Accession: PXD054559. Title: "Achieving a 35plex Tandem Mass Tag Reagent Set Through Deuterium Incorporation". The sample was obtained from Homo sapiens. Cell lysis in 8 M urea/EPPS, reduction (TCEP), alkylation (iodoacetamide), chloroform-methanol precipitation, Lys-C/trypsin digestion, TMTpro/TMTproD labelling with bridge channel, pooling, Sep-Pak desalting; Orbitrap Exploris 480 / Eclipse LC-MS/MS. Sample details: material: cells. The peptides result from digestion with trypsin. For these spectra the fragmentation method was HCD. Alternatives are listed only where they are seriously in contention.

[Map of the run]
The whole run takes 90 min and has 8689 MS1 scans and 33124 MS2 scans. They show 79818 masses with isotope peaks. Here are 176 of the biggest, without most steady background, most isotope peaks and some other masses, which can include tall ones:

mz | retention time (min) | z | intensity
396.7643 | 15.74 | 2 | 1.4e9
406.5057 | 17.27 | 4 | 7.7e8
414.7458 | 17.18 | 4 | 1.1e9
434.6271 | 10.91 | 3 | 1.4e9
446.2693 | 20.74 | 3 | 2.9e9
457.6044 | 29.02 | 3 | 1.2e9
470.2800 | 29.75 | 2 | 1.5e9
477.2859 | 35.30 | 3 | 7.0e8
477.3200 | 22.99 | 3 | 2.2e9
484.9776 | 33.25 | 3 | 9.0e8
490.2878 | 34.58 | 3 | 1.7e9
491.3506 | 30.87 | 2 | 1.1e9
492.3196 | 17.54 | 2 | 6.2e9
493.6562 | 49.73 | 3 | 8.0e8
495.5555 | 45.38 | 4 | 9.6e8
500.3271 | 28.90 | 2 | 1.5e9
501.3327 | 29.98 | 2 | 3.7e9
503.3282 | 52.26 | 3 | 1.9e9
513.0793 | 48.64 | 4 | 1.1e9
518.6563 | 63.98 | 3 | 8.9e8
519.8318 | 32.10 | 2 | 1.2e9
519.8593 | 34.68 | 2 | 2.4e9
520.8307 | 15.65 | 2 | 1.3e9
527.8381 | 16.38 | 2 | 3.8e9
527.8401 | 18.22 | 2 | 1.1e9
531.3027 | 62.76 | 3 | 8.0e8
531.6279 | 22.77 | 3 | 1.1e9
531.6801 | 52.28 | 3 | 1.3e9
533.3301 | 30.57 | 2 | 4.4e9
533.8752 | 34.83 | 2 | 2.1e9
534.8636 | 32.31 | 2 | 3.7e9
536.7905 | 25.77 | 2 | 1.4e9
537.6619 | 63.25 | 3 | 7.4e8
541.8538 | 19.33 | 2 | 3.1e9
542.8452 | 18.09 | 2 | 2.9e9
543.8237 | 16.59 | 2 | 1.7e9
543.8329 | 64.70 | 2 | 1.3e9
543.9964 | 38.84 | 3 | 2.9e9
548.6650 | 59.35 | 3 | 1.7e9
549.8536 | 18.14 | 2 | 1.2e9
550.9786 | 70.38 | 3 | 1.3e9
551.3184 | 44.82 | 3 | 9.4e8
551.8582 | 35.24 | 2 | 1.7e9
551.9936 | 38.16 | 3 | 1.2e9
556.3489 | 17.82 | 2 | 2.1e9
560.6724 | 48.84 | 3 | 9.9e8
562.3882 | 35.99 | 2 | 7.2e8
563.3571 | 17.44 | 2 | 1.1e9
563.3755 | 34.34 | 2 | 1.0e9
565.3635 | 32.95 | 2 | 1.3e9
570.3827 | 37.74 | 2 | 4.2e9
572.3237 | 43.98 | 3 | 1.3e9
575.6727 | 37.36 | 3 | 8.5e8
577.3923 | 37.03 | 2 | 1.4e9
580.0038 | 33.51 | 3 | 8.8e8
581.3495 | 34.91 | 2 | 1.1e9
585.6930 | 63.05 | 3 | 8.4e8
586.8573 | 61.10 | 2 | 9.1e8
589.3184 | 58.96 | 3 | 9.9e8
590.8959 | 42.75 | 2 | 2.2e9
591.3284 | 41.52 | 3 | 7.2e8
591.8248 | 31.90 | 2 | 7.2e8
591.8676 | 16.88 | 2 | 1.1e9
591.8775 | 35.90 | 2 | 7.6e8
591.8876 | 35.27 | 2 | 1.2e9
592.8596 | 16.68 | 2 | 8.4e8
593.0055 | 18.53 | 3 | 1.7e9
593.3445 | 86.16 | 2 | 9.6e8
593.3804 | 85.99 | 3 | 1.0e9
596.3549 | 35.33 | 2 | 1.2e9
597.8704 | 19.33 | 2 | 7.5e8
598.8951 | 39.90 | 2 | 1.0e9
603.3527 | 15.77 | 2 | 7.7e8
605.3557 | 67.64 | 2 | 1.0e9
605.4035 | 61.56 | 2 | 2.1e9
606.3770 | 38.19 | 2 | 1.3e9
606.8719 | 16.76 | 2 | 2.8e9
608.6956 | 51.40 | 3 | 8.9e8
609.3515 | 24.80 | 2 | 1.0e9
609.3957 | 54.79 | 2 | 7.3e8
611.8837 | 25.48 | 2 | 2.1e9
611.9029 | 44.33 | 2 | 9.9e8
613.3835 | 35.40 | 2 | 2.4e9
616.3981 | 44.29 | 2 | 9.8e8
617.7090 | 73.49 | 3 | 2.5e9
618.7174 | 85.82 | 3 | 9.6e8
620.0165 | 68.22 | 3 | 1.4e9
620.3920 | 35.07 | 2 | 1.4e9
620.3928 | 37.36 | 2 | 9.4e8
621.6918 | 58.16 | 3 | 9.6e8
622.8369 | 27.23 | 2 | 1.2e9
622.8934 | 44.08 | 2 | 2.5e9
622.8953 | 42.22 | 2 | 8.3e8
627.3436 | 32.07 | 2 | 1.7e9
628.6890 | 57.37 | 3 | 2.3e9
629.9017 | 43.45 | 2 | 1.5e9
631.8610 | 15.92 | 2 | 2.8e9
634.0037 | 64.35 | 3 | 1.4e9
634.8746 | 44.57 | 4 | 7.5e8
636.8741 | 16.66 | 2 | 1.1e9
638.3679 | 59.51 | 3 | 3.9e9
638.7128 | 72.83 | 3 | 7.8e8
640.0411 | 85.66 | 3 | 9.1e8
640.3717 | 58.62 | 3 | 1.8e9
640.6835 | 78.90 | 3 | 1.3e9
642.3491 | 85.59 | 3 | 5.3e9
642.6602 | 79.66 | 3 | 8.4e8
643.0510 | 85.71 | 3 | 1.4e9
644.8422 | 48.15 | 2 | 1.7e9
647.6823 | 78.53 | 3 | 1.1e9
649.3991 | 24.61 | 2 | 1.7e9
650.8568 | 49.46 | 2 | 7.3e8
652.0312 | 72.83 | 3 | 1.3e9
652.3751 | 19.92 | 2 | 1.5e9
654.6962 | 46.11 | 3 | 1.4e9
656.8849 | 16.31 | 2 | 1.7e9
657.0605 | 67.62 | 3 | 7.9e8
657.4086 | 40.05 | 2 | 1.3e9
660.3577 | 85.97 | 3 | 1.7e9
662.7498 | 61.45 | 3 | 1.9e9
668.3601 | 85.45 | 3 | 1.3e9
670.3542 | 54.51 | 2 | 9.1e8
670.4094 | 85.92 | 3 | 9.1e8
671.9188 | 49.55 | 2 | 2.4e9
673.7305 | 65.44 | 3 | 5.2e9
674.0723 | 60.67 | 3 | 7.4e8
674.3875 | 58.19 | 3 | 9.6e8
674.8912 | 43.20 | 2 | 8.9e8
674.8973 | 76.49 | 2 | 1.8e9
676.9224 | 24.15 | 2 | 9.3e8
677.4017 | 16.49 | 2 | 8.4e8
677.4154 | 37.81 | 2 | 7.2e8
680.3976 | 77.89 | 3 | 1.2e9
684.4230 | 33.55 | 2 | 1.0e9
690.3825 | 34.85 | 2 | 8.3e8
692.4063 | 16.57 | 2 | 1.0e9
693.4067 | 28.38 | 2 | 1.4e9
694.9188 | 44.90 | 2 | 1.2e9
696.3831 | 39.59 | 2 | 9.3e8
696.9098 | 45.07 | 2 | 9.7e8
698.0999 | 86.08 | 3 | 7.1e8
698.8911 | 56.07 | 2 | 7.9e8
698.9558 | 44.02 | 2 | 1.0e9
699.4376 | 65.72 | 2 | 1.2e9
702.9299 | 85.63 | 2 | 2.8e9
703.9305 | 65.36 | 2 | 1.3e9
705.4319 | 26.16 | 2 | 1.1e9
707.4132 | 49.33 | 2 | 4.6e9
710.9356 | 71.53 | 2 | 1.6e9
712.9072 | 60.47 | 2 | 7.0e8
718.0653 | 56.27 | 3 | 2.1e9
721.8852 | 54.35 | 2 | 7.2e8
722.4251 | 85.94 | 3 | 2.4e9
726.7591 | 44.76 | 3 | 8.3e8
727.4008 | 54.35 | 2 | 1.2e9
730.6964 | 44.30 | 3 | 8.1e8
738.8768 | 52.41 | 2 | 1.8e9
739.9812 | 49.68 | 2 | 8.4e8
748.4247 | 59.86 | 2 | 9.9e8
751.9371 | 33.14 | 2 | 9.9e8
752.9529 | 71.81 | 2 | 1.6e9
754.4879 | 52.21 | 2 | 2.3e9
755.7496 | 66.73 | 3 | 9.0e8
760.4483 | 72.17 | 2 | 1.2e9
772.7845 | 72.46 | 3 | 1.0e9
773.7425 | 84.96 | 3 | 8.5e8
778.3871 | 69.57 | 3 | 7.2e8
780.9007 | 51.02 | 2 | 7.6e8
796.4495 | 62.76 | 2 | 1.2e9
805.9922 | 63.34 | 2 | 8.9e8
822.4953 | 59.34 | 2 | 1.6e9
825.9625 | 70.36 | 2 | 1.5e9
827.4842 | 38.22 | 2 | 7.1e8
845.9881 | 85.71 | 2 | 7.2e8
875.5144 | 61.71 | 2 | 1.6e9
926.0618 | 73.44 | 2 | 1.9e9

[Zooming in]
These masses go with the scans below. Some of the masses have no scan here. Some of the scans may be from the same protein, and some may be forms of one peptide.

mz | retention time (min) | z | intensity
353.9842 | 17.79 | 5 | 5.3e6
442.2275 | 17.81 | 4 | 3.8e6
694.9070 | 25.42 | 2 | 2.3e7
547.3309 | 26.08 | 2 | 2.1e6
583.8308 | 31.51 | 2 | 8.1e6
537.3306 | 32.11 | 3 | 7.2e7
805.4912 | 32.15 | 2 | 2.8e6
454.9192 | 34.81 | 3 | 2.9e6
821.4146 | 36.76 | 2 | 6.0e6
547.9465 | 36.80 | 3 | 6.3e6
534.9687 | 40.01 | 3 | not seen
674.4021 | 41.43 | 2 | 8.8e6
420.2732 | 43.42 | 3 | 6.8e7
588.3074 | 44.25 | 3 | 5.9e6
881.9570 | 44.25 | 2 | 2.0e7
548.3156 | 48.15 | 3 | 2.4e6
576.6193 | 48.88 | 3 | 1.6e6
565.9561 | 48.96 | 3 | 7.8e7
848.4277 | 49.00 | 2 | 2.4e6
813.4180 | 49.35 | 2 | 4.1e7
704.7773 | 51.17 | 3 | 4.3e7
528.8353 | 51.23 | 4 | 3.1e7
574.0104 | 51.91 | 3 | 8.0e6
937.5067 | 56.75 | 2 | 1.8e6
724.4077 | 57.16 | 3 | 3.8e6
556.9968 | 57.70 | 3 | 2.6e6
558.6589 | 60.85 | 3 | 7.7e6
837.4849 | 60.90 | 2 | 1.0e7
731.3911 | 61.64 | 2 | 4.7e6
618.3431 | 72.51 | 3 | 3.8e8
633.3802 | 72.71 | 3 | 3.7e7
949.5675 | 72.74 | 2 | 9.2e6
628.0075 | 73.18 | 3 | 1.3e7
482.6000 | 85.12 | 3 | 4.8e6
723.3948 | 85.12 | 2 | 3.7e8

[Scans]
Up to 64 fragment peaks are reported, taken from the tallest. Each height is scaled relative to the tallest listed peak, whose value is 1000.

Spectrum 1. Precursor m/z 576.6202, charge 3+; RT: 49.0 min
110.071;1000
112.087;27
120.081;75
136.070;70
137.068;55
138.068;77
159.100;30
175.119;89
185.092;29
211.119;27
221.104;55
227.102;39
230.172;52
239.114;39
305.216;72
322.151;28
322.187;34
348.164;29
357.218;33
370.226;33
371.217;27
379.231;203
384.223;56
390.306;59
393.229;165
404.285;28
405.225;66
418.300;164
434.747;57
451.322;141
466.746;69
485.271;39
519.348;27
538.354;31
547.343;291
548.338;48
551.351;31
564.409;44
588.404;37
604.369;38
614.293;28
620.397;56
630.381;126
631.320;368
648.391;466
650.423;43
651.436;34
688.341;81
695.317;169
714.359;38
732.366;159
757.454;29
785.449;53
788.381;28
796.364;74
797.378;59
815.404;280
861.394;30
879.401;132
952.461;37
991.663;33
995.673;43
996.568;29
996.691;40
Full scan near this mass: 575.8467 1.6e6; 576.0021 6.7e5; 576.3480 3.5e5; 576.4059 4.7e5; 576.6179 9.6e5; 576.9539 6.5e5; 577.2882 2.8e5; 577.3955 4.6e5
Matched peaks:
* 175.119 = y1 +R
* 322.187 = y2 +F
* 695.317 = y5 +PEM(ox)
* 348.164 = y5++
* 796.364 = y6 +T
* 418.300 = b1 +(tmtpro)-L
* 547.343 = b2 +E
* 648.391 = b3 +T
* 785.449 = b4 +H
* 393.229 = b4++
* 466.746 = b5++ +M(ox)
* 405.225 = y3-CH4SO
* 631.320 = y5-CH4SO
* 732.366 = y6-CH4SO
* 879.401 = y7-CH4SO
* 630.381 = b3-H2O
* 384.223 = b4-H2O++
* 390.306 = a1
* 519.348 = a2
* 620.397 = a3
* 757.454 = a4
* 211.119 = internal TH-CO
* 221.104 = internal TH-H2O
* 227.102 = internal PE
* 239.114 = internal TH
* 110.071 = immonium H
* 112.087 = immonium R-NH3
* 120.081 = immonium F
* 305.216 = tag ion
Call: (tmtpro)-LETHM(ox)TPEM(ox)FR [near certain]

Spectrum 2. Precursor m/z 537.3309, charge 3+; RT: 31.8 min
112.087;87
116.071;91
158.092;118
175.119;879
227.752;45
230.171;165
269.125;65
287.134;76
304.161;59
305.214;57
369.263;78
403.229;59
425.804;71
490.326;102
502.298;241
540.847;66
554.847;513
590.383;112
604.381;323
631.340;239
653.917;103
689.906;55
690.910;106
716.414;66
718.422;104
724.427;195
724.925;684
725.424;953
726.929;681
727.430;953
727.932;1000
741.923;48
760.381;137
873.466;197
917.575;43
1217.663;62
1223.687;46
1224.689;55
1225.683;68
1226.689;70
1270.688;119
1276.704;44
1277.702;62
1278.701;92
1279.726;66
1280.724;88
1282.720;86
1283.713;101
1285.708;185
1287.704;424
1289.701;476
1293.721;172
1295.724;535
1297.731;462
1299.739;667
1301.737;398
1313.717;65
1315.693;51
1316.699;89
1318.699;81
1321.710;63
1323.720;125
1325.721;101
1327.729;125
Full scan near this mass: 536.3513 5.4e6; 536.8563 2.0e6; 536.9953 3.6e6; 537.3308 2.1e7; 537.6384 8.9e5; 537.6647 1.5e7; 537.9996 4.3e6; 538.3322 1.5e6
Matched peaks:
* 175.119 = y1 +R
* 304.161 = y2 +E
* 403.229 = y3 +V
* 502.298 = y4 +V
* 631.340 = y5 +E
* 760.381 = y6 +E
* 873.466 = y7 +I
* 369.263 = b1++ +(tmtpro)-K(tmtpro)
* 425.804 = b2++ +I
* 490.326 = b3++ +E
* 554.847 = b4++ +E
* 604.381 = b5++ +V
* 653.917 = b6++ +V
* 158.092 = y1-NH3
* 287.134 = y2-NH3
* 112.087 = immonium R-NH3
* 305.214 = tag ion
Call: (tmtpro)-K(tmtpro)IEEVVER [near certain]

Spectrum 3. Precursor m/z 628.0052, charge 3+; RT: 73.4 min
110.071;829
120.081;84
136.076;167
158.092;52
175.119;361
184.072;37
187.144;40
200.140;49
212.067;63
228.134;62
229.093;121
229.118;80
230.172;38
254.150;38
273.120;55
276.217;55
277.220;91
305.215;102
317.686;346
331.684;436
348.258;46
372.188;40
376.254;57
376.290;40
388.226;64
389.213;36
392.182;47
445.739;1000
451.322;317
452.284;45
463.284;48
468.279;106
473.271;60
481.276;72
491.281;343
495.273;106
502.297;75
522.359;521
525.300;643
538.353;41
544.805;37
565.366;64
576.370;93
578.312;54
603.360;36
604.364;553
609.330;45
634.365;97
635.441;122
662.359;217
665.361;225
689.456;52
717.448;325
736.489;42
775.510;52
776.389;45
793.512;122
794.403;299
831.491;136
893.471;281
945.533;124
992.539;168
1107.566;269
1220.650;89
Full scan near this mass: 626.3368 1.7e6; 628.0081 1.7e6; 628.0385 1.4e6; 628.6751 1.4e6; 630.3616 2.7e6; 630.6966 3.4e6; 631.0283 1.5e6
Matched peaks:
* 175.119 = y1 +R
* 389.213 = y3 +VD
* 502.297 = y4 +L
* 665.361 = y5 +Y
* 794.403 = y6 +E
* 893.471 = y7 +V
* 992.539 = y8 +V
* 1107.566 = y9 +D
* 1220.650 = y10 +L
* 468.279 = b1 +(tmtpro)-Y
* 525.300 = b2 +G
* 662.359 = b3 +H
* 331.684 = b3++
* 388.226 = b4++ +L
* 445.739 = b5++ +D
* 495.273 = b6++ +V
* 544.805 = b7++ +V
* 609.330 = b8++ +E
* 158.092 = y1-NH3
* 273.120 = y2-NH3
* 372.188 = y3-NH3
* 776.389 = y6-H2O
* 634.365 = a3
* 229.118 = internal LD
* 392.182 = internal VEY
* 110.071 = immonium H
* 136.076 = immonium Y
* 305.215 = tag ion
Call: (tmtpro)-YGHLDVVEYLVDR [near certain]

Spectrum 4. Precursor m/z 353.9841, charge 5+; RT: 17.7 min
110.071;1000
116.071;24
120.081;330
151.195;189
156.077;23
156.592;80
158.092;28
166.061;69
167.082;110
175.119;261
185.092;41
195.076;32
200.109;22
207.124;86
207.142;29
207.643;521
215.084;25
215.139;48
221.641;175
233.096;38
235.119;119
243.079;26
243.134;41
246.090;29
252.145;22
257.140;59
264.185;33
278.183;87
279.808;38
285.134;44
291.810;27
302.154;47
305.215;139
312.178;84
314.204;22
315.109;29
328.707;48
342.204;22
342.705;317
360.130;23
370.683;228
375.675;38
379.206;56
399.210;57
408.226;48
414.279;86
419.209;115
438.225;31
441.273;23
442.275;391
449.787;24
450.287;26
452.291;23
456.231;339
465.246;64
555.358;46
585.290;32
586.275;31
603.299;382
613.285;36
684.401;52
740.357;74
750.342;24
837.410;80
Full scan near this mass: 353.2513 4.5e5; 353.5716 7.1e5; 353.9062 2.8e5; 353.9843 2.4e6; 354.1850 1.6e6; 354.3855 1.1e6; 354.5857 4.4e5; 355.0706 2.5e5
Matched peaks:
* 175.119 = y1 +R
* 312.178 = y2 +H
* 156.592 = y2++
* 399.210 = y3 +S
* 200.109 = y3++
* 456.231 = y4 +G
* 603.299 = y5 +F
* 302.154 = y5++
* 740.357 = y6 +H
* 370.683 = y6++
* 837.410 = y7 +P
* 419.209 = y7++
* 279.808 = y7+++
* 442.275 = b1 +(tmtpro)-H
* 221.641 = b1++
* 555.358 = b2 +L
* 278.183 = b2++
* 684.401 = b3 +E
* 342.705 = b3++
* 408.226 = b4++ +M
* 465.246 = b5++ +N
* 158.092 = y1-NH3
* 438.225 = y4-H2O
* 585.290 = y5-H2O
* 586.275 = y5-NH3
* 414.279 = a1
* 207.124 = internal PH-CO
* 215.139 = internal LE-CO
* 235.119 = internal PH
* 243.134 = internal LE
* 246.090 = internal MN
* 257.140 = internal HF-CO
* 285.134 = internal HF
* 110.071 = immonium H
* 120.081 = immonium F
* 305.215 = tag ion
Call: (tmtpro)-HLEMNPHFGSHR [near certain]

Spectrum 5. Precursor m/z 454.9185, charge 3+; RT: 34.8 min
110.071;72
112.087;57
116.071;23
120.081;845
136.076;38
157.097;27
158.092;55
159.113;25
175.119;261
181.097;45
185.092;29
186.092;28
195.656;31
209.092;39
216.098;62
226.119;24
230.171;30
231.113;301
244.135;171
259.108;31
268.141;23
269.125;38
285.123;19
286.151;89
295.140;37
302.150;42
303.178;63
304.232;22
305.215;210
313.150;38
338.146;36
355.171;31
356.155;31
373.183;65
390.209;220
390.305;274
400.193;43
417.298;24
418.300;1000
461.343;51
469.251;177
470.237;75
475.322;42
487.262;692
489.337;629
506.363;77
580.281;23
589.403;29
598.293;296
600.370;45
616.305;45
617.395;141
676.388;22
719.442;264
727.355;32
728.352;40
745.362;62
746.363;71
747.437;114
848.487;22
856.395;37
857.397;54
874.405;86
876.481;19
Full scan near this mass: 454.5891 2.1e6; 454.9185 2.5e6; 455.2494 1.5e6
Matched peaks:
* 175.119 = y1 +R
* 303.178 = y2 +Q
* 390.209 = y3 +S
* 487.262 = y4 +P
* 244.135 = y4++
* 616.305 = y5 +E
* 874.405 = y7 +Q(-nh3)F
* 418.300 = b1 +(tmtpro)-L
* 489.337 = b2 +A
* 600.370 = b3 +Q(-nh3)
* 747.437 = b4 +F
* 876.481 = b5 +E
* 158.092 = y1-NH3
* 286.151 = y2-NH3
* 373.183 = y3-NH3
* 469.251 = y4-H2O
* 470.237 = y4-NH3
* 598.293 = y5-H2O
* 745.362 = y6-H2O
* 856.395 = y7-H2O
* 390.305 = a1
* 461.343 = a2
* 719.442 = a4
* 848.487 = a5
* 157.097 = internal PS-CO
* 185.092 = internal PS
* 216.098 = internal SQ
* 231.113 = internal Q(-nh3)F-CO
* 259.108 = internal Q(-nh3)F
* 295.140 = internal PSQ-H2O
* 313.150 = internal PSQ
* 112.087 = immonium R-NH3
* 120.081 = immonium F
* 305.215 = tag ion
Call: (tmtpro)-LAQ(-nh3)FEPSQR [likely]

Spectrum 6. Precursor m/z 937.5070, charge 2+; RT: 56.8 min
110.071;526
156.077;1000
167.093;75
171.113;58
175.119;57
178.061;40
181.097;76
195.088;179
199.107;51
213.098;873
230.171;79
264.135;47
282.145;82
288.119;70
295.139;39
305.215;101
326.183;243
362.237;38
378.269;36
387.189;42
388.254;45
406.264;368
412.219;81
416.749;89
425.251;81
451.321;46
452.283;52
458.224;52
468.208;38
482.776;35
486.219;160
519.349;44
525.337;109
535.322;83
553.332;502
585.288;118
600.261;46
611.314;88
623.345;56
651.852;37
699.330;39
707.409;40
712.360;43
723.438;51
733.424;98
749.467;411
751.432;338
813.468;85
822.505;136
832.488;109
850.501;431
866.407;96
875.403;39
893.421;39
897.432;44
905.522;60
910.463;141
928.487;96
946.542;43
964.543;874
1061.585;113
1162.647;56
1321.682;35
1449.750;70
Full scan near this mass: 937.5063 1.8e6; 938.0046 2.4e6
Matched peaks:
* 156.077 = y1 +H
* 213.098 = y2 +G
* 326.183 = y3 +I
* 425.251 = y4 +V
* 611.314 = y6 +GE
* 712.360 = y7 +T
* 910.463 = y9 +PT
* 1321.682 = y13
* 406.264 = b1 +(tmtpro)-T
* 553.332 = b2 +F
* 751.432 = b4 +PT
* 850.501 = b5 +V
* 964.543 = b6 +N
* 1061.585 = b7 +P
* 1162.647 = b8 +T
* 1449.750 = b11 +TGE
* 195.088 = y2-H2O
* 535.322 = b2-H2O
* 733.424 = b4-H2O
* 832.488 = b5-H2O
* 946.542 = b6-H2O
* 378.269 = a1
* 525.337 = a2
* 723.438 = a4
* 822.505 = a5
* 171.113 = internal IG
* 181.097 = internal PT-H2O
* 199.107 = internal PT
* 288.119 = internal TGE
* 387.189 = internal TGEV
* 412.219 = internal PTVN
* 486.219 = internal PTTGE
* 585.288 = internal PTTGEV
* 110.071 = immonium H
* 305.215 = tag ion
Call: (tmtpro)-TFPTVNPTTGEVIGH [near certain]

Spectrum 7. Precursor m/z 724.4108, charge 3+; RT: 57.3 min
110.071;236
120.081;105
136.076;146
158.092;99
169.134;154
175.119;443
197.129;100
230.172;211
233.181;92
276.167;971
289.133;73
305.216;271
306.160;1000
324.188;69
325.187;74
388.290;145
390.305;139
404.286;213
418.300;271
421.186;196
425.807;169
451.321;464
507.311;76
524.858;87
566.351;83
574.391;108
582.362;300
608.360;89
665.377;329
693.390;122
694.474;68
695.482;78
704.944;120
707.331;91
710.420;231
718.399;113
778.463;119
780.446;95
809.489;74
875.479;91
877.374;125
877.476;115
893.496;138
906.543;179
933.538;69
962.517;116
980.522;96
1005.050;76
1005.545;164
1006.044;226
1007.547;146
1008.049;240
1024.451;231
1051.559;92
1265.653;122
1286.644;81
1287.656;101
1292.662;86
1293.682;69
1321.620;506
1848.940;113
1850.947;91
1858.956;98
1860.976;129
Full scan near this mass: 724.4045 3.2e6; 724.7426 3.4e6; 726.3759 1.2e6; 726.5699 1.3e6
Matched peaks:
* 175.119 = y1 +R
* 306.160 = y2 +M
* 421.186 = y3 +D
* 877.374 = y8
* 1024.451 = y9 +F
* 1321.620 = y12 +PTV
* 877.476 = y13++ +K(tmtpro)
* 418.300 = b1 +(tmtpro)-I
* 425.807 = b2++ +K(tmtpro)
* 524.858 = b4++ +PT
* 574.391 = b5++ +V
* 704.944 = b8++ +FGG
* 933.538 = b12++
* 158.092 = y1-NH3
* 289.133 = y2-NH3
* 809.489 = b10-H2O++
* 390.305 = a1
* 718.399 = precursor-H2O+++
* 120.081 = immonium F
* 305.216 = tag ion
Call: (tmtpro)-IK(tmtpro)PTVFGGVQDDMR [near certain]

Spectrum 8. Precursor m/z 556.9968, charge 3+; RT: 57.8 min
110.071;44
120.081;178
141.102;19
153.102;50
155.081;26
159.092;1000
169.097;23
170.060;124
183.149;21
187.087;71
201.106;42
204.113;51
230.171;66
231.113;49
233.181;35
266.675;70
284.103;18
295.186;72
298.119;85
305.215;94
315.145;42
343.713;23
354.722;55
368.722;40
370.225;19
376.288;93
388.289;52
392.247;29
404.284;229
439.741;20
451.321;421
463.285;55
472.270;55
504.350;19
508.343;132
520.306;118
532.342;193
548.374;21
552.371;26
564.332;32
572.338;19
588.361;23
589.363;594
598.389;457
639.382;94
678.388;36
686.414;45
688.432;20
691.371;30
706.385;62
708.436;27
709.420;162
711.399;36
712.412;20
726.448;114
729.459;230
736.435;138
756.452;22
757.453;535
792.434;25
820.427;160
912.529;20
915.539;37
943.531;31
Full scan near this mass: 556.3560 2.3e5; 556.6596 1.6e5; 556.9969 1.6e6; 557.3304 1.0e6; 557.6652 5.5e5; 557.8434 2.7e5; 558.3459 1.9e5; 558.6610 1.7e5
Matched peaks:
* 451.321 = y1 +K(tmtpro)
* 598.389 = y2 +F
* 726.448 = y3 +Q
* 912.529 = y4 +W
* 404.284 = b1 +(tmtpro)-V
* 532.342 = b2 +Q
* 589.363 = b3 +G
* 686.414 = b4 +P
* 757.453 = b5 +A
* 943.531 = b6 +W
* 708.436 = y3-H2O
* 709.420 = y3-NH3
* 572.338 = b3-NH3
* 376.288 = a1
* 504.350 = a2
* 729.459 = a5
* 915.539 = a6
* 141.102 = internal PA-CO
* 155.081 = internal GP
* 169.097 = internal PA
* 315.145 = internal WQ
* 120.081 = immonium F
* 159.092 = immonium W
* 305.215 = tag ion
Call: (tmtpro)-VQGPAWQFK(tmtpro) [near certain]

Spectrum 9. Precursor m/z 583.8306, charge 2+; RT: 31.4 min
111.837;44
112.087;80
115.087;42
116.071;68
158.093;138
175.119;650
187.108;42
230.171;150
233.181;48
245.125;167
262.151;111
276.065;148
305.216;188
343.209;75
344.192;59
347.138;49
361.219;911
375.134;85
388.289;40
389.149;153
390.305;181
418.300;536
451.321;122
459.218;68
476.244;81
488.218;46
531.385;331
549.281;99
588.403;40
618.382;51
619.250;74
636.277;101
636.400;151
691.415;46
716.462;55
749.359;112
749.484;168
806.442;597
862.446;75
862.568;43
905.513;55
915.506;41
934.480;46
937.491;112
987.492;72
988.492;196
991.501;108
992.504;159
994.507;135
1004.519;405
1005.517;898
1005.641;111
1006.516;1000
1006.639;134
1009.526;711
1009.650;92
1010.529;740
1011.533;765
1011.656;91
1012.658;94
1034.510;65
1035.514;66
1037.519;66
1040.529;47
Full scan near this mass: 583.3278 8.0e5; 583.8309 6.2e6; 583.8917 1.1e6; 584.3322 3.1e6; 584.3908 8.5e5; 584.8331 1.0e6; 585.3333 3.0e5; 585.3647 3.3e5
Matched peaks:
* 175.119 = y1 +R
* 262.151 = y2 +S
* 361.219 = y3 +V
* 476.244 = y4 +D
* 636.277 = y5 +C(cam)
* 749.359 = y6 +I
* 418.300 = b1 +(tmtpro)-L
* 531.385 = b2 +I
* 691.415 = b3 +C(cam)
* 806.442 = b4 +D
* 905.513 = b5 +V
* 158.093 = y1-NH3
* 245.125 = y2-NH3
* 343.209 = y3-H2O
* 344.192 = y3-NH3
* 459.218 = y4-NH3
* 619.250 = y5-NH3
* 390.305 = a1
* 375.134 = internal C(cam)DV
* 389.149 = internal IC(cam)D
* 488.218 = internal IC(cam)DV
* 112.087 = immonium R-NH3
* 305.216 = tag ion
Call: (tmtpro)-LIC(cam)DVSR [near certain]

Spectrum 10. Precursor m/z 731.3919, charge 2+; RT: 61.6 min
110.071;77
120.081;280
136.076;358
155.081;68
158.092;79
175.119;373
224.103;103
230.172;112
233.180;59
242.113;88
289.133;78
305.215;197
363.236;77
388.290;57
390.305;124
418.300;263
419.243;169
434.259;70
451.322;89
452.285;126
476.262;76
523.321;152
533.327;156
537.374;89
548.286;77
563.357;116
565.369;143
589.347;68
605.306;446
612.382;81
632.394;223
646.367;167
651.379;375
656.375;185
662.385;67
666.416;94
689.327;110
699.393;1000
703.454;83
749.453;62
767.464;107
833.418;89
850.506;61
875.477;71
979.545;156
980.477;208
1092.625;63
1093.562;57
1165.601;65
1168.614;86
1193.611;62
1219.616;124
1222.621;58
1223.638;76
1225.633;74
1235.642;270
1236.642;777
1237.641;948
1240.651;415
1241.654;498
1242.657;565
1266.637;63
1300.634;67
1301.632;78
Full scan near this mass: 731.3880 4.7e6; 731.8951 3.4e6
Matched peaks:
* 175.119 = y1 +R
* 419.243 = y3 +LM
* 548.286 = y4 +E
* 418.300 = b1 +(tmtpro)-L
* 565.369 = b2 +F
* 666.416 = b3 +T
* 767.464 = b4 +T
* 158.092 = y1-NH3
* 289.133 = y2-NH3
* 833.418 = y7-CH4SO
* 749.453 = b4-H2O
* 850.506 = b5-CH4SO
* 979.545 = b6-CH4SO
* 1092.625 = b7-CH4SO
* 390.305 = a1
* 537.374 = a2
* 699.393 = precursor-CH4SO++
* 120.081 = immonium F
* 305.215 = tag ion
Call: (tmtpro)-LFTTM(ox)ELMR [near certain]

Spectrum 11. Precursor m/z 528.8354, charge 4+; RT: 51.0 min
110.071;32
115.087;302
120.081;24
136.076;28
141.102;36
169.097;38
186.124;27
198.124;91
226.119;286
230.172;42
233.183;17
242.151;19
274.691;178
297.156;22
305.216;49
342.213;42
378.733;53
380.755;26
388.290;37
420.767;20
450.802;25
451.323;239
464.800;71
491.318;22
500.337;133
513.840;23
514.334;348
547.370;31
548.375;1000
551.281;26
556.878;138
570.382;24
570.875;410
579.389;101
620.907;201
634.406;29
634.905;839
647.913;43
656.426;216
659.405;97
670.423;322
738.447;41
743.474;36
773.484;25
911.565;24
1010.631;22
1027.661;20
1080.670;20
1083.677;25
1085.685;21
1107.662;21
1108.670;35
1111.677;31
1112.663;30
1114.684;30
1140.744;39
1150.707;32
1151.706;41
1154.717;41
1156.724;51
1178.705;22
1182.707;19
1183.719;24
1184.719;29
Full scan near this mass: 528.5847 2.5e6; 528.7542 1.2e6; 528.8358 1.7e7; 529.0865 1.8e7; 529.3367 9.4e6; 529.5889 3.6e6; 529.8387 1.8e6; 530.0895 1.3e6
Matched peaks:
* 451.323 = y1 +K(tmtpro)
* 548.375 = y2 +P
* 274.691 = y2++
* 773.484 = y4 +PQ
* 491.318 = b2 +(tmtpro)-SV
* 380.755 = b4++ +LR
* 464.800 = b6++ +PA
* 1027.661 = b7 +V
* 514.334 = b7++
* 1140.744 = b8 +L
* 570.875 = b8++
* 634.905 = b9++ +Q
* 670.423 = b10++ +A
* 659.405 = y3-NH3
* 378.733 = y4-NH3++
* 743.474 = b4-NH3
* 420.767 = b5-NH3++
* 911.565 = b6-NH3
* 1010.631 = b7-NH3
* 141.102 = internal PA-CO
* 169.097 = internal PA
* 198.124 = internal PQ-CO
* 226.119 = internal PQ
* 242.151 = internal LQ
* 297.156 = internal QAP
* 305.216 = tag ion
Call: (tmtpro)-SVLRPAVLQAPQPK(tmtpro) [near certain]

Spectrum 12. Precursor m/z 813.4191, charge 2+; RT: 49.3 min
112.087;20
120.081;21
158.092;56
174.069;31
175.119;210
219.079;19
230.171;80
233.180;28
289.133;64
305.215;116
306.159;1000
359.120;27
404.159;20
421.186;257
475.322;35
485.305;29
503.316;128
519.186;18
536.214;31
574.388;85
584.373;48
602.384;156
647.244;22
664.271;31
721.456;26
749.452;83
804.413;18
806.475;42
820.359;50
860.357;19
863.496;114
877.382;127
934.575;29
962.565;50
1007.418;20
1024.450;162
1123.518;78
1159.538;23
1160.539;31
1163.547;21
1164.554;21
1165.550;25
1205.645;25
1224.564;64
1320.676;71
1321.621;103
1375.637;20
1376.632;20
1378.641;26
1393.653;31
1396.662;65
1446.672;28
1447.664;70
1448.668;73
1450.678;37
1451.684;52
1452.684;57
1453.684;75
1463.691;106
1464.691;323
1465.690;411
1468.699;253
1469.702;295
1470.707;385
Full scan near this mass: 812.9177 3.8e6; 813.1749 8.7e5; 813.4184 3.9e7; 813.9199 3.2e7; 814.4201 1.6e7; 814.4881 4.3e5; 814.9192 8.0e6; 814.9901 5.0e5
Relative to scan 7, the neutral mass is about 545.39 Da lighter. Shared peaks include scan 7's y1, y2, y3, y8 and y9.
Matched peaks:
* 175.119 = y1 +R
* 306.159 = y2 +M
* 421.186 = y3 +D
* 536.214 = y4 +D
* 664.271 = y5 +Q
* 820.359 = y7 +GV
* 877.382 = y8 +G
* 1024.450 = y9 +F
* 1123.518 = y10 +V
* 1224.564 = y11 +T
* 503.316 = b2 +(tmtpro)-PT
* 602.384 = b3 +V
* 749.452 = b4 +F
* 806.475 = b5 +G
* 863.496 = b6 +G
* 962.565 = b7 +V
* 1205.645 = b9 +QD
* 1320.676 = b10 +D
* 158.092 = y1-NH3
* 289.133 = y2-NH3
* 404.159 = y3-NH3
* 519.186 = y4-NH3
* 647.244 = y5-NH3
* 860.357 = y8-NH3
* 1007.418 = y9-NH3
* 485.305 = b2-H2O
* 584.373 = b3-H2O
* 475.322 = a2
* 574.388 = a3
* 721.456 = a4
* 804.413 = precursor-H2O++
* 359.120 = internal QDD
* 112.087 = immonium R-NH3
* 120.081 = immonium F
* 305.215 = tag ion
Call: (tmtpro)-PTVFGGVQDDMR [near certain]

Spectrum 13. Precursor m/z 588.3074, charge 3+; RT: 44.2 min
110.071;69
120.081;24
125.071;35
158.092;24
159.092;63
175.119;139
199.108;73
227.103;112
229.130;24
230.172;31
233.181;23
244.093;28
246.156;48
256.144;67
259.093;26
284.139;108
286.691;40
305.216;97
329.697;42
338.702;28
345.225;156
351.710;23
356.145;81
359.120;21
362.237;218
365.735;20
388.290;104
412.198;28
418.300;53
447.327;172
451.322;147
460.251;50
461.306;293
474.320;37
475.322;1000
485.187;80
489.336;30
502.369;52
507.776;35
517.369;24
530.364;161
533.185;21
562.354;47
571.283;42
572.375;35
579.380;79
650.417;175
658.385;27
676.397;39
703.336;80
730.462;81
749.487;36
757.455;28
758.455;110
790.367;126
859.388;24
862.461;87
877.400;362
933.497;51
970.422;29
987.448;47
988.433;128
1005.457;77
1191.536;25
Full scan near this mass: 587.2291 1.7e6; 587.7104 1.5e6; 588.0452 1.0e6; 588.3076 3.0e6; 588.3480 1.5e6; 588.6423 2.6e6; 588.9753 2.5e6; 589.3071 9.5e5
Matched peaks:
* 175.119 = y1 +R
* 246.156 = y2 +A
* 345.225 = y3 +V
* 460.251 = y4 +D
* 703.336 = y6 +DQ
* 790.367 = y7 +S
* 877.400 = y8 +S
* 1005.457 = y9 +Q
* 1191.536 = y10 +W
* 362.237 = b1 +(tmtpro)-G
* 475.322 = b2 +L
* 572.375 = b3 +P
* 758.455 = b4 +W
* 158.092 = y1-NH3
* 229.130 = y2-NH3
* 571.283 = y5-NH3
* 859.388 = y8-H2O
* 987.448 = y9-H2O
* 988.433 = y9-NH3
* 447.327 = a2
* 730.462 = a4
* 244.093 = internal DQ
* 256.144 = internal PW-CO
* 284.139 = internal PW
* 359.120 = internal DQD
* 412.198 = internal PWQ
* 159.092 = immonium W
* 305.216 = tag ion
Call: (tmtpro)-GLPWQSSDQDVAR [near certain]

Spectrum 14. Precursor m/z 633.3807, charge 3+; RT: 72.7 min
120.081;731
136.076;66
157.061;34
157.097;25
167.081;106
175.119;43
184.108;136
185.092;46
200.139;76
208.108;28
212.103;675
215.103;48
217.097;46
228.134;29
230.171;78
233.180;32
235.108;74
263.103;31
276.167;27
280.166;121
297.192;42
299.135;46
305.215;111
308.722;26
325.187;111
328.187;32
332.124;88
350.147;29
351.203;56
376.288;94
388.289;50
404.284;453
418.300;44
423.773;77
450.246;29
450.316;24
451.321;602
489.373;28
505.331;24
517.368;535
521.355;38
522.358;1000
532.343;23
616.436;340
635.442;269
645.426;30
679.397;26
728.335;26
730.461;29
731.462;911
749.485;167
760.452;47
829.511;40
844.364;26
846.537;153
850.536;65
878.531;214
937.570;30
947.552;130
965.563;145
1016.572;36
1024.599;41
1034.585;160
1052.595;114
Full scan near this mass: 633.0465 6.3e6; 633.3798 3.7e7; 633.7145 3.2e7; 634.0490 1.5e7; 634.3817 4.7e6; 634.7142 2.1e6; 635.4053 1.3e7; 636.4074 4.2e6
Matched peaks:
* 451.321 = y1 +K(tmtpro)
* 522.358 = y2 +A
* 635.442 = y3 +I
* 749.485 = y4 +N
* 846.537 = y5 +P
* 423.773 = y5++
* 404.284 = b1 +(tmtpro)-V
* 517.368 = b2 +I
* 616.436 = b3 +V
* 731.462 = b4 +D
* 878.531 = b5 +F
* 965.563 = b6 +S
* 1052.595 = b7 +S
* 505.331 = y2-NH3
* 829.511 = y5-NH3
* 947.552 = b6-H2O
* 1034.585 = b7-H2O
* 376.288 = a1
* 489.373 = a2
* 850.536 = a5
* 937.570 = a6
* 1024.599 = a7
* 157.097 = internal SP-CO
* 167.081 = internal SP-H2O
* 184.108 = internal PN-CO
* 185.092 = internal SP
* 200.139 = internal NI-CO
* 212.103 = internal PN
* 215.103 = internal VD
* 217.097 = internal FS-H2O
* 228.134 = internal NI
* 235.108 = internal FS
* 263.103 = internal DF
* 299.135 = internal SPN
* 325.187 = internal PNI
* 328.187 = internal IVD
* 120.081 = immonium F
* 305.215 = tag ion
Call: (tmtpro)-VIVDFSSPNIAK(tmtpro) [near certain]

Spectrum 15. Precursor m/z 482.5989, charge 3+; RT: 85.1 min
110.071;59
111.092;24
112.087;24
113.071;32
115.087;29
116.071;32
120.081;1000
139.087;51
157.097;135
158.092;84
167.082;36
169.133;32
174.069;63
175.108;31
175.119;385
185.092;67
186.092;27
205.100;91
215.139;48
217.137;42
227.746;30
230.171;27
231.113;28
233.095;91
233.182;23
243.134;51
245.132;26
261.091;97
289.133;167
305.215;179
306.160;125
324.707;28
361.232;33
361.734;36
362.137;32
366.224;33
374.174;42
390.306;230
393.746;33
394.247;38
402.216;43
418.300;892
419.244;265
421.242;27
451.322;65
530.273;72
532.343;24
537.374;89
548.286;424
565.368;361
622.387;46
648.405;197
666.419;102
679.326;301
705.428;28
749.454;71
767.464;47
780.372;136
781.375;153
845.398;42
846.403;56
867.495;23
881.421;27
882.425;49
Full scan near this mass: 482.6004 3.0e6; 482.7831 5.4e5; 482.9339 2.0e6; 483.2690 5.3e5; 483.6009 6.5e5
Relative to scan 10, this peptide measures about 15.99 Da lighter. Shared peaks include scan 10's b1, b2, b3, b4, y1, y3 and y4.
Matched peaks:
* 175.119 = y1 +R
* 306.160 = y2 +M
* 419.244 = y3 +L
* 548.286 = y4 +E
* 679.326 = y5 +M
* 780.372 = y6 +T
* 881.421 = y7 +T
* 418.300 = b1 +(tmtpro)-L
* 565.368 = b2 +F
* 666.419 = b3 +T
* 767.464 = b4 +T
* 158.092 = y1-NH3
* 289.133 = y2-NH3
* 402.216 = y3-NH3
* 530.273 = y4-H2O
* 648.405 = b3-H2O
* 749.454 = b4-H2O
* 390.306 = a1
* 537.374 = a2
* 205.100 = internal TM-CO
* 215.139 = internal EL-CO
* 217.137 = internal LM-CO
* 233.095 = internal TM
* 243.134 = internal EL
* 245.132 = internal LM
* 261.091 = internal ME
* 362.137 = internal TME
* 374.174 = internal MEL
* 112.087 = immonium R-NH3
* 120.081 = immonium F
* 305.215 = tag ion
Call: (tmtpro)-LFTTMELMR [near certain]

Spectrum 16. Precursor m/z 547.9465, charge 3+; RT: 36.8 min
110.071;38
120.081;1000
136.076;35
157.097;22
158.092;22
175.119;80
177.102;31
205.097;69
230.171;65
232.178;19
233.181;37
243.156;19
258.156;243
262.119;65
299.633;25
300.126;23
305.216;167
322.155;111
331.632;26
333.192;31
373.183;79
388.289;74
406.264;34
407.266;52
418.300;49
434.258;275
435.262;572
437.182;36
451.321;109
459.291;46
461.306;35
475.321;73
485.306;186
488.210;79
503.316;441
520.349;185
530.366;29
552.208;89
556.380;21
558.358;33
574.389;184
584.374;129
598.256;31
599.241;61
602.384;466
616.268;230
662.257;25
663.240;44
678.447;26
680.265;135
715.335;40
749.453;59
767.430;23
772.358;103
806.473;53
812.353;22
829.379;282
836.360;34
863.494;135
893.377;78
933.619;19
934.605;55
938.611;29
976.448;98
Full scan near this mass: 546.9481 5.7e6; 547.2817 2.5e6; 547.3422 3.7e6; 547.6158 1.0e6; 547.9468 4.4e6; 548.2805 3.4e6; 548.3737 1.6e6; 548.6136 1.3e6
Against scan 12, this peptide measures about 15.99 Da heavier. Recurring here: that scan's b2, b3, b4, b5, b6 and y1. Shifted by that mass: that scan's y2 to 322.155, y3 to 437.182, y4 to 552.208, y5 to 680.265, y7 to 836.360.
Matched peaks:
* 175.119 = y1 +R
* 322.155 = y2 +M(ox)
* 437.182 = y3 +D
* 552.208 = y4 +D
* 680.265 = y5 +Q
* 836.360 = y7 +GV
* 893.377 = y8 +G
* 503.316 = b2 +(tmtpro)-PT
* 602.384 = b3 +V
* 749.453 = b4 +F
* 806.473 = b5 +G
* 863.494 = b6 +G
* 158.092 = y1-NH3
* 258.156 = y2-CH4SO
* 373.183 = y3-CH4SO
* 488.210 = y4-CH4SO
* 616.268 = y5-CH4SO
* 662.257 = y5-H2O
* 663.240 = y5-NH3
* 331.632 = y5-H2O++
* 715.335 = y6-CH4SO
* 772.358 = y7-CH4SO
* 829.379 = y8-CH4SO
* 976.448 = y9-CH4SO
* 485.306 = b2-H2O
* 584.374 = b3-H2O
* 475.321 = a2
* 574.389 = a3
* 157.097 = internal GV
* 177.102 = internal FG-CO
* 205.097 = internal FG
* 262.119 = internal FGG
* 120.081 = immonium F
* 305.216 = tag ion
Call: (tmtpro)-PTVFGGVQDDM(ox)R [near certain]

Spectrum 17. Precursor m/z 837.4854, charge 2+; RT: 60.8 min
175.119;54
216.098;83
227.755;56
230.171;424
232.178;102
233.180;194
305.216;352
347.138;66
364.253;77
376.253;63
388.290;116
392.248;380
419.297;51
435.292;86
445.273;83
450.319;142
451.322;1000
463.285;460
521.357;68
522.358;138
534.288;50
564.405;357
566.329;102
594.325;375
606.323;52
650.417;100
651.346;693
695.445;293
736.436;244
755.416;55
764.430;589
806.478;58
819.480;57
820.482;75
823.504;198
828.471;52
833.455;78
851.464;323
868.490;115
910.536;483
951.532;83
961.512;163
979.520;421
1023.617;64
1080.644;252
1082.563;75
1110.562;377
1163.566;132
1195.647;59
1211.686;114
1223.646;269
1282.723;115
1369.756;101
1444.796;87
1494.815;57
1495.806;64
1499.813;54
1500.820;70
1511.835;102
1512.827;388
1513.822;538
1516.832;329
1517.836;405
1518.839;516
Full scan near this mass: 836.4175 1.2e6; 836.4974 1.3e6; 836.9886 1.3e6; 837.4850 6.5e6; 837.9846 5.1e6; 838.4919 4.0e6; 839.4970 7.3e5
Matched peaks:
* 451.322 = y1 +K(tmtpro)
* 564.405 = y2 +L
* 695.445 = y3 +M
* 823.504 = y4 +Q
* 910.536 = y5 +S
* 1023.617 = y6 +I
* 1080.644 = y7 +G
* 1211.686 = y8 +M
* 1282.723 = y9 +A
* 392.248 = b1 +(tmtpro)-S
* 463.285 = b2 +A
* 594.325 = b3 +M
* 651.346 = b4 +G
* 764.430 = b5 +I
* 851.464 = b6 +S
* 979.520 = b7 +Q
* 1110.562 = b8 +M
* 1223.646 = b9 +L
* 806.478 = y4-NH3
* 445.273 = b2-H2O
* 833.455 = b6-H2O
* 961.512 = b7-H2O
* 364.253 = a1
* 435.292 = a2
* 566.329 = a3
* 736.436 = a5
* 951.532 = a7
* 1082.563 = a8
* 1195.647 = a9
* 828.471 = precursor-H2O++
* 216.098 = internal SQ
* 347.138 = internal SQM
* 305.216 = tag ion
Call: (tmtpro)-SAMGISQMLK(tmtpro) [near certain]

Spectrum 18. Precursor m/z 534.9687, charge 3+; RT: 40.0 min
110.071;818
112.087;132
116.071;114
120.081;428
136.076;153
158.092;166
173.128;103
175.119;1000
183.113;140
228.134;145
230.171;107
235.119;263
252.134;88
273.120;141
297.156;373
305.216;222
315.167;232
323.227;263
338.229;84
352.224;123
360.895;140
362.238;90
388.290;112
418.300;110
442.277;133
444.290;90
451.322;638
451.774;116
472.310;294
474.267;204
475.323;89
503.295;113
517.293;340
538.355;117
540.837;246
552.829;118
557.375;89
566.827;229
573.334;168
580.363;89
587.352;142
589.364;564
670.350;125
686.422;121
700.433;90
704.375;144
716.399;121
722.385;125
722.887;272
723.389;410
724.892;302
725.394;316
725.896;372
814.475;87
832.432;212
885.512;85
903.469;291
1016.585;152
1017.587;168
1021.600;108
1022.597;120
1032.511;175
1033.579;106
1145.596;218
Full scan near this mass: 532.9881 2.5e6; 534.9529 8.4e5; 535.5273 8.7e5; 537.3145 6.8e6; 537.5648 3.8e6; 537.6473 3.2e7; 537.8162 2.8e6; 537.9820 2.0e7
Matched peaks: -
Call: no peptide assigned

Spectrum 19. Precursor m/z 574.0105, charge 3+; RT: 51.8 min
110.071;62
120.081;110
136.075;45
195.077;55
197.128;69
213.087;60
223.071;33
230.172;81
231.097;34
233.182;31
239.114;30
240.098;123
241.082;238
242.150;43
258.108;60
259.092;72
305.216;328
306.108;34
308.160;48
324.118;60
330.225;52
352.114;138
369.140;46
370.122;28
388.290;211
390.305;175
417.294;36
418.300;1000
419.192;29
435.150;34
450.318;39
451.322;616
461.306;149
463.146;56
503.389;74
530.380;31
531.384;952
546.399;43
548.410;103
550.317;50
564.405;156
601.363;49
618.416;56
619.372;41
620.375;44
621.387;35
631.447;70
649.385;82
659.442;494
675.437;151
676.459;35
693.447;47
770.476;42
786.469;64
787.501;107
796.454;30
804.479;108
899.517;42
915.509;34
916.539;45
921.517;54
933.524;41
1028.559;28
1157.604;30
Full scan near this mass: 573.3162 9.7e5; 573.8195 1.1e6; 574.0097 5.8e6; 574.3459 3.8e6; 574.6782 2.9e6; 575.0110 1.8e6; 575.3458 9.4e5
Matched peaks:
* 451.322 = y1 +K(tmtpro)
* 564.405 = y2 +I
* 693.447 = y3 +E
* 804.479 = y4 +E(-h2o)
* 933.524 = y5 +E
* 418.300 = b1 +(tmtpro)-L
* 531.384 = b2 +L
* 659.442 = b3 +Q
* 787.501 = b4 +Q
* 916.539 = b5 +E
* 546.399 = y2-H2O
* 675.437 = y3-H2O
* 786.469 = y4-H2O
* 915.509 = y5-H2O
* 770.476 = b4-NH3
* 899.517 = b5-NH3
* 390.305 = a1
* 503.389 = a2
* 631.447 = a3
* 213.087 = internal EE(-h2o)-CO
* 223.071 = internal EE(-h2o)-H2O
* 240.098 = internal QE-H2O
* 241.082 = internal EE(-h2o)
* 242.150 = internal LQ
* 258.108 = internal QE
* 352.114 = internal EE(-h2o)E-H2O
* 369.140 = internal QEE(-h2o)
* 370.122 = internal EE(-h2o)E
* 305.216 = tag ion
Call: (tmtpro)-LLQQEE(-h2o)EIK(tmtpro) [likely] or (tmtpro)-LLQQEEE(-h2o)IK(tmtpro) [long shot]
Same sequence; the site is what is uncertain.

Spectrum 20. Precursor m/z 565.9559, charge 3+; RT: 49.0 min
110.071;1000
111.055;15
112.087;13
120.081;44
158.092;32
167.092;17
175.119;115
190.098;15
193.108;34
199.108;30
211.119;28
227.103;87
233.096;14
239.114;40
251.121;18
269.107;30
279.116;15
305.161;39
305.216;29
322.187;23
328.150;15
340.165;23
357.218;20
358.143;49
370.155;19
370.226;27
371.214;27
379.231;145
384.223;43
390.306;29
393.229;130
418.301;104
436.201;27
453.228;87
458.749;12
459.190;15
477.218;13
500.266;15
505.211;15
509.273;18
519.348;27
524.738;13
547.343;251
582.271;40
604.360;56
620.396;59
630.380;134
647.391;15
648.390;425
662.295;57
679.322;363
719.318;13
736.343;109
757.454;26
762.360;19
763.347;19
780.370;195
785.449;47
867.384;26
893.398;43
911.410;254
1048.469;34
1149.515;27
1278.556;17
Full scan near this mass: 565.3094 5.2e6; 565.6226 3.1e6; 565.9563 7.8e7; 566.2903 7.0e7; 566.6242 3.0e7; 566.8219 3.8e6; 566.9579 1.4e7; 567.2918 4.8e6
Compared with scan 1, the neutral mass is about 31.99 Da lighter. The peaks in common include scan 1's b1, b2, b3, b4, b4++, y1 and y2.
Matched peaks:
* 175.119 = y1 +R
* 322.187 = y2 +F
* 453.228 = y3 +M
* 582.271 = y4 +E
* 679.322 = y5 +P
* 340.165 = y5++
* 780.370 = y6 +T
* 911.410 = y7 +M
* 1048.469 = y8 +H
* 524.738 = y8++
* 1149.515 = y9 +T
* 1278.556 = y10 +E
* 418.301 = b1 +(tmtpro)-L
* 547.343 = b2 +E
* 648.390 = b3 +T
* 785.449 = b4 +H
* 393.229 = b4++
* 458.749 = b5++ +M
* 509.273 = b6++ +T
* 158.092 = y1-NH3
* 305.161 = y2-NH3
* 436.201 = y3-NH3
* 662.295 = y5-NH3
* 762.360 = y6-H2O
* 763.347 = y6-NH3
* 893.398 = y7-H2O
* 630.380 = b3-H2O
* 384.223 = b4-H2O++
* 500.266 = b6-H2O++
* 390.306 = a1
* 519.348 = a2
* 620.396 = a3
* 757.454 = a4
* 199.108 = internal TP
* 211.119 = internal TH-CO
* 227.103 = internal PE
* 233.096 = internal MT
* 239.114 = internal TH
* 251.121 = internal MF-CO
* 269.107 = internal HM
* 279.116 = internal MF
* 328.150 = internal TPE
* 358.143 = internal PEM
* 370.155 = internal THM
* 459.190 = internal MTPE
* 505.211 = internal PEMF
* 110.071 = immonium H
* 112.087 = immonium R-NH3
* 120.081 = immonium F
* 305.216 = tag ion
Call: (tmtpro)-LETHMTPEMFR [near certain]

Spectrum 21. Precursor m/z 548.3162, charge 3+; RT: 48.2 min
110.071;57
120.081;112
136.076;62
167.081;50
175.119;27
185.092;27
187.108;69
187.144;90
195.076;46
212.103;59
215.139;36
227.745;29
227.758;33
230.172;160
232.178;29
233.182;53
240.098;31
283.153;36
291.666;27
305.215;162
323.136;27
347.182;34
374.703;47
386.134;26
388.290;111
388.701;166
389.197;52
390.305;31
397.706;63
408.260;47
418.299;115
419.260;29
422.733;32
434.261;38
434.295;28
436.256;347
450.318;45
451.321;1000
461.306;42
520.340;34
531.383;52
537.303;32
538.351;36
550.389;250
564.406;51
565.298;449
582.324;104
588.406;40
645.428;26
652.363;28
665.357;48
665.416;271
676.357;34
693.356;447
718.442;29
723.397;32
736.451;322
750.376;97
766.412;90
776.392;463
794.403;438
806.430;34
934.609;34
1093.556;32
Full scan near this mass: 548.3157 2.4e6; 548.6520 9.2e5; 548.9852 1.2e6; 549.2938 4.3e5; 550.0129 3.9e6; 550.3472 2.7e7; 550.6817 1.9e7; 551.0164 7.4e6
Matched peaks:
* 451.321 = y1 +K(tmtpro)
* 550.389 = y2 +V
* 665.416 = y3 +D
* 736.451 = y4 +A
* 436.256 = b1 +(tmtpro)-M
* 565.298 = b2 +E
* 693.356 = b3 +Q
* 794.403 = b4 +T
* 1093.556 = b7 +IAD
* 434.295 = y1-NH3
* 718.442 = y4-H2O
* 776.392 = b4-H2O
* 408.260 = a1
* 537.303 = a2
* 665.357 = a3
* 766.412 = a4
* 187.144 = internal TI-CO
* 215.139 = internal TI
* 305.215 = tag ion
Call: (tmtpro)-MEQTIADVK(tmtpro) [near certain]

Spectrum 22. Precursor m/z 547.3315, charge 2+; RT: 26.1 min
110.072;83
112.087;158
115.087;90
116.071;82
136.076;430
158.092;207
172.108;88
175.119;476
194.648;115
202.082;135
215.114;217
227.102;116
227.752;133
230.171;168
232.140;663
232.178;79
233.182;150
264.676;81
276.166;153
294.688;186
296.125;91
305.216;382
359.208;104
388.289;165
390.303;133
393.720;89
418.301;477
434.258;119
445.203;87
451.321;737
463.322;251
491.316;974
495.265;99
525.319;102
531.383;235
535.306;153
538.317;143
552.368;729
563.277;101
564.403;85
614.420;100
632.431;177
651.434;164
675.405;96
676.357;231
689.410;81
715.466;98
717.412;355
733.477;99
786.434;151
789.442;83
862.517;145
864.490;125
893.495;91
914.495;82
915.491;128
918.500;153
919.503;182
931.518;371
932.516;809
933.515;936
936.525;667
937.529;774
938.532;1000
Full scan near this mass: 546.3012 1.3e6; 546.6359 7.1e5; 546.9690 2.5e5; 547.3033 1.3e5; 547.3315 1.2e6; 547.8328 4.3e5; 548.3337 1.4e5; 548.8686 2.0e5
Matched peaks:
* 175.119 = y1 +R
* 232.140 = y2 +G
* 563.277 = y5 +TTE
* 676.357 = y6 +L
* 418.301 = b1 +(tmtpro)-I
* 531.383 = b2 +L
* 632.431 = b3 +T
* 733.477 = b4 +T
* 862.517 = b5 +E
* 158.092 = y1-NH3
* 215.114 = y2-NH3
* 445.203 = y4-NH3
* 614.420 = b3-H2O
* 715.466 = b4-H2O
* 390.303 = a1
* 112.087 = immonium R-NH3
* 305.216 = tag ion
Call: (tmtpro)-ILTTEGR [near certain]

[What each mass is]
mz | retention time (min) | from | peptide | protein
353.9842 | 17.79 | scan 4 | (tmtpro)-HLEMNPHFGSHR | DHX9
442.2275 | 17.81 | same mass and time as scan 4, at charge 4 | (tmtpro)-HLEMNPHFGSHR | DHX9
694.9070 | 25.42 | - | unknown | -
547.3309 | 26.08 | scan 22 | (tmtpro)-ILTTEGR | DHX9
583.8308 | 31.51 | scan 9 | (tmtpro)-LIC(cam)DVSR | RARS1
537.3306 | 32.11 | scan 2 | (tmtpro)-K(tmtpro)IEEVVER | ALDH1B1
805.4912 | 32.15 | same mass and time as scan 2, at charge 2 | (tmtpro)-K(tmtpro)IEEVVER | ALDH1B1
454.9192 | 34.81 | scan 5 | (tmtpro)-LAQ(-nh3)FEPSQR (uncertain) | DHX9, if the peptide is right
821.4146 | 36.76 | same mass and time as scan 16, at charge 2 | (tmtpro)-PTVFGGVQDDM(ox)R | ALDH1B1
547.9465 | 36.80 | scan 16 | (tmtpro)-PTVFGGVQDDM(ox)R | ALDH1B1
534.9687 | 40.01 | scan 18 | unknown | -
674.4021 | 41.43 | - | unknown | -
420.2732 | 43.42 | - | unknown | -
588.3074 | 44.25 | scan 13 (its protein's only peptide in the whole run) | (tmtpro)-GLPWQSSDQDVAR | ESRP2 (rests on one peptide)
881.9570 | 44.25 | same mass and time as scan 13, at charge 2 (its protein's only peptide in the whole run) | (tmtpro)-GLPWQSSDQDVAR | ESRP2 (rests on one peptide)
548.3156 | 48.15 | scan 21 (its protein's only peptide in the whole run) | (tmtpro)-MEQTIADVK(tmtpro) | CBFA2T2 (rests on one peptide)
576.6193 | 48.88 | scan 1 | (tmtpro)-LETHM(ox)TPEM(ox)FR | DHX9
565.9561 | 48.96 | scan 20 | (tmtpro)-LETHMTPEMFR | DHX9
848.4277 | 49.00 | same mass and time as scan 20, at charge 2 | (tmtpro)-LETHMTPEMFR | DHX9
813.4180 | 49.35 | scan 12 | (tmtpro)-PTVFGGVQDDMR | ALDH1B1
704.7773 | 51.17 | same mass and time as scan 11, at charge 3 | (tmtpro)-SVLRPAVLQAPQPK(tmtpro) | RANBP3
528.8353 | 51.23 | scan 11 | (tmtpro)-SVLRPAVLQAPQPK(tmtpro) | RANBP3
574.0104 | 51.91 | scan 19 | (tmtpro)-LLQQEE(-h2o)EIK(tmtpro) (site uncertain) | RARS1
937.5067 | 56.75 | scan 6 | (tmtpro)-TFPTVNPTTGEVIGH | ALDH1B1
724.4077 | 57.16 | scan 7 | (tmtpro)-IK(tmtpro)PTVFGGVQDDMR | ALDH1B1
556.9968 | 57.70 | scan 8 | (tmtpro)-VQGPAWQFK(tmtpro) | CDC73
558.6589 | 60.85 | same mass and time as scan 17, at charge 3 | (tmtpro)-SAMGISQMLK(tmtpro) | RARS1
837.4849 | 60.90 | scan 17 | (tmtpro)-SAMGISQMLK(tmtpro) | RARS1
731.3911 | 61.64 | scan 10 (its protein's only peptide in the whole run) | (tmtpro)-LFTTM(ox)ELMR | PSMD12 (rests on one peptide)
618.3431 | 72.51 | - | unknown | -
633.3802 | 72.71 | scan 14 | (tmtpro)-VIVDFSSPNIAK(tmtpro) | RARS1
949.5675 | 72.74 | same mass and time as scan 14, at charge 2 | (tmtpro)-VIVDFSSPNIAK(tmtpro) | RARS1
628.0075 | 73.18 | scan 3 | (tmtpro)-YGHLDVVEYLVDR | FEM1A
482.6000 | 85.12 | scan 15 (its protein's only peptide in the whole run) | (tmtpro)-LFTTMELMR | PSMD12 (rests on one peptide)
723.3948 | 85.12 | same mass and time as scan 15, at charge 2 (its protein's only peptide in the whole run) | (tmtpro)-LFTTMELMR | PSMD12 (rests on one peptide)

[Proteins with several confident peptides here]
- Scans 1, 4, 20 and 22: 3 peptides of ATP-dependent RNA helicase A (DHX9, Q08211). These scans cover residues 669-680, 785-795 and 1012-1018 of its 1270 residues. Scan 5 may belong here too.
- Scans 2, 6, 7, 12 and 16: 4 peptides of Aldehyde dehydrogenase X, mitochondrial (ALDH1B1, P30837). These scans cover residues 53-67, 398-411 and 429-436 of its 517 residues.
- Scans 9, 14, 17 and 19: 4 peptides of Arginine--tRNA ligase, cytoplasmic (RARS1, P54136). These scans cover residues 12-20, 117-126, 194-205 and 310-316 of its 660 residues.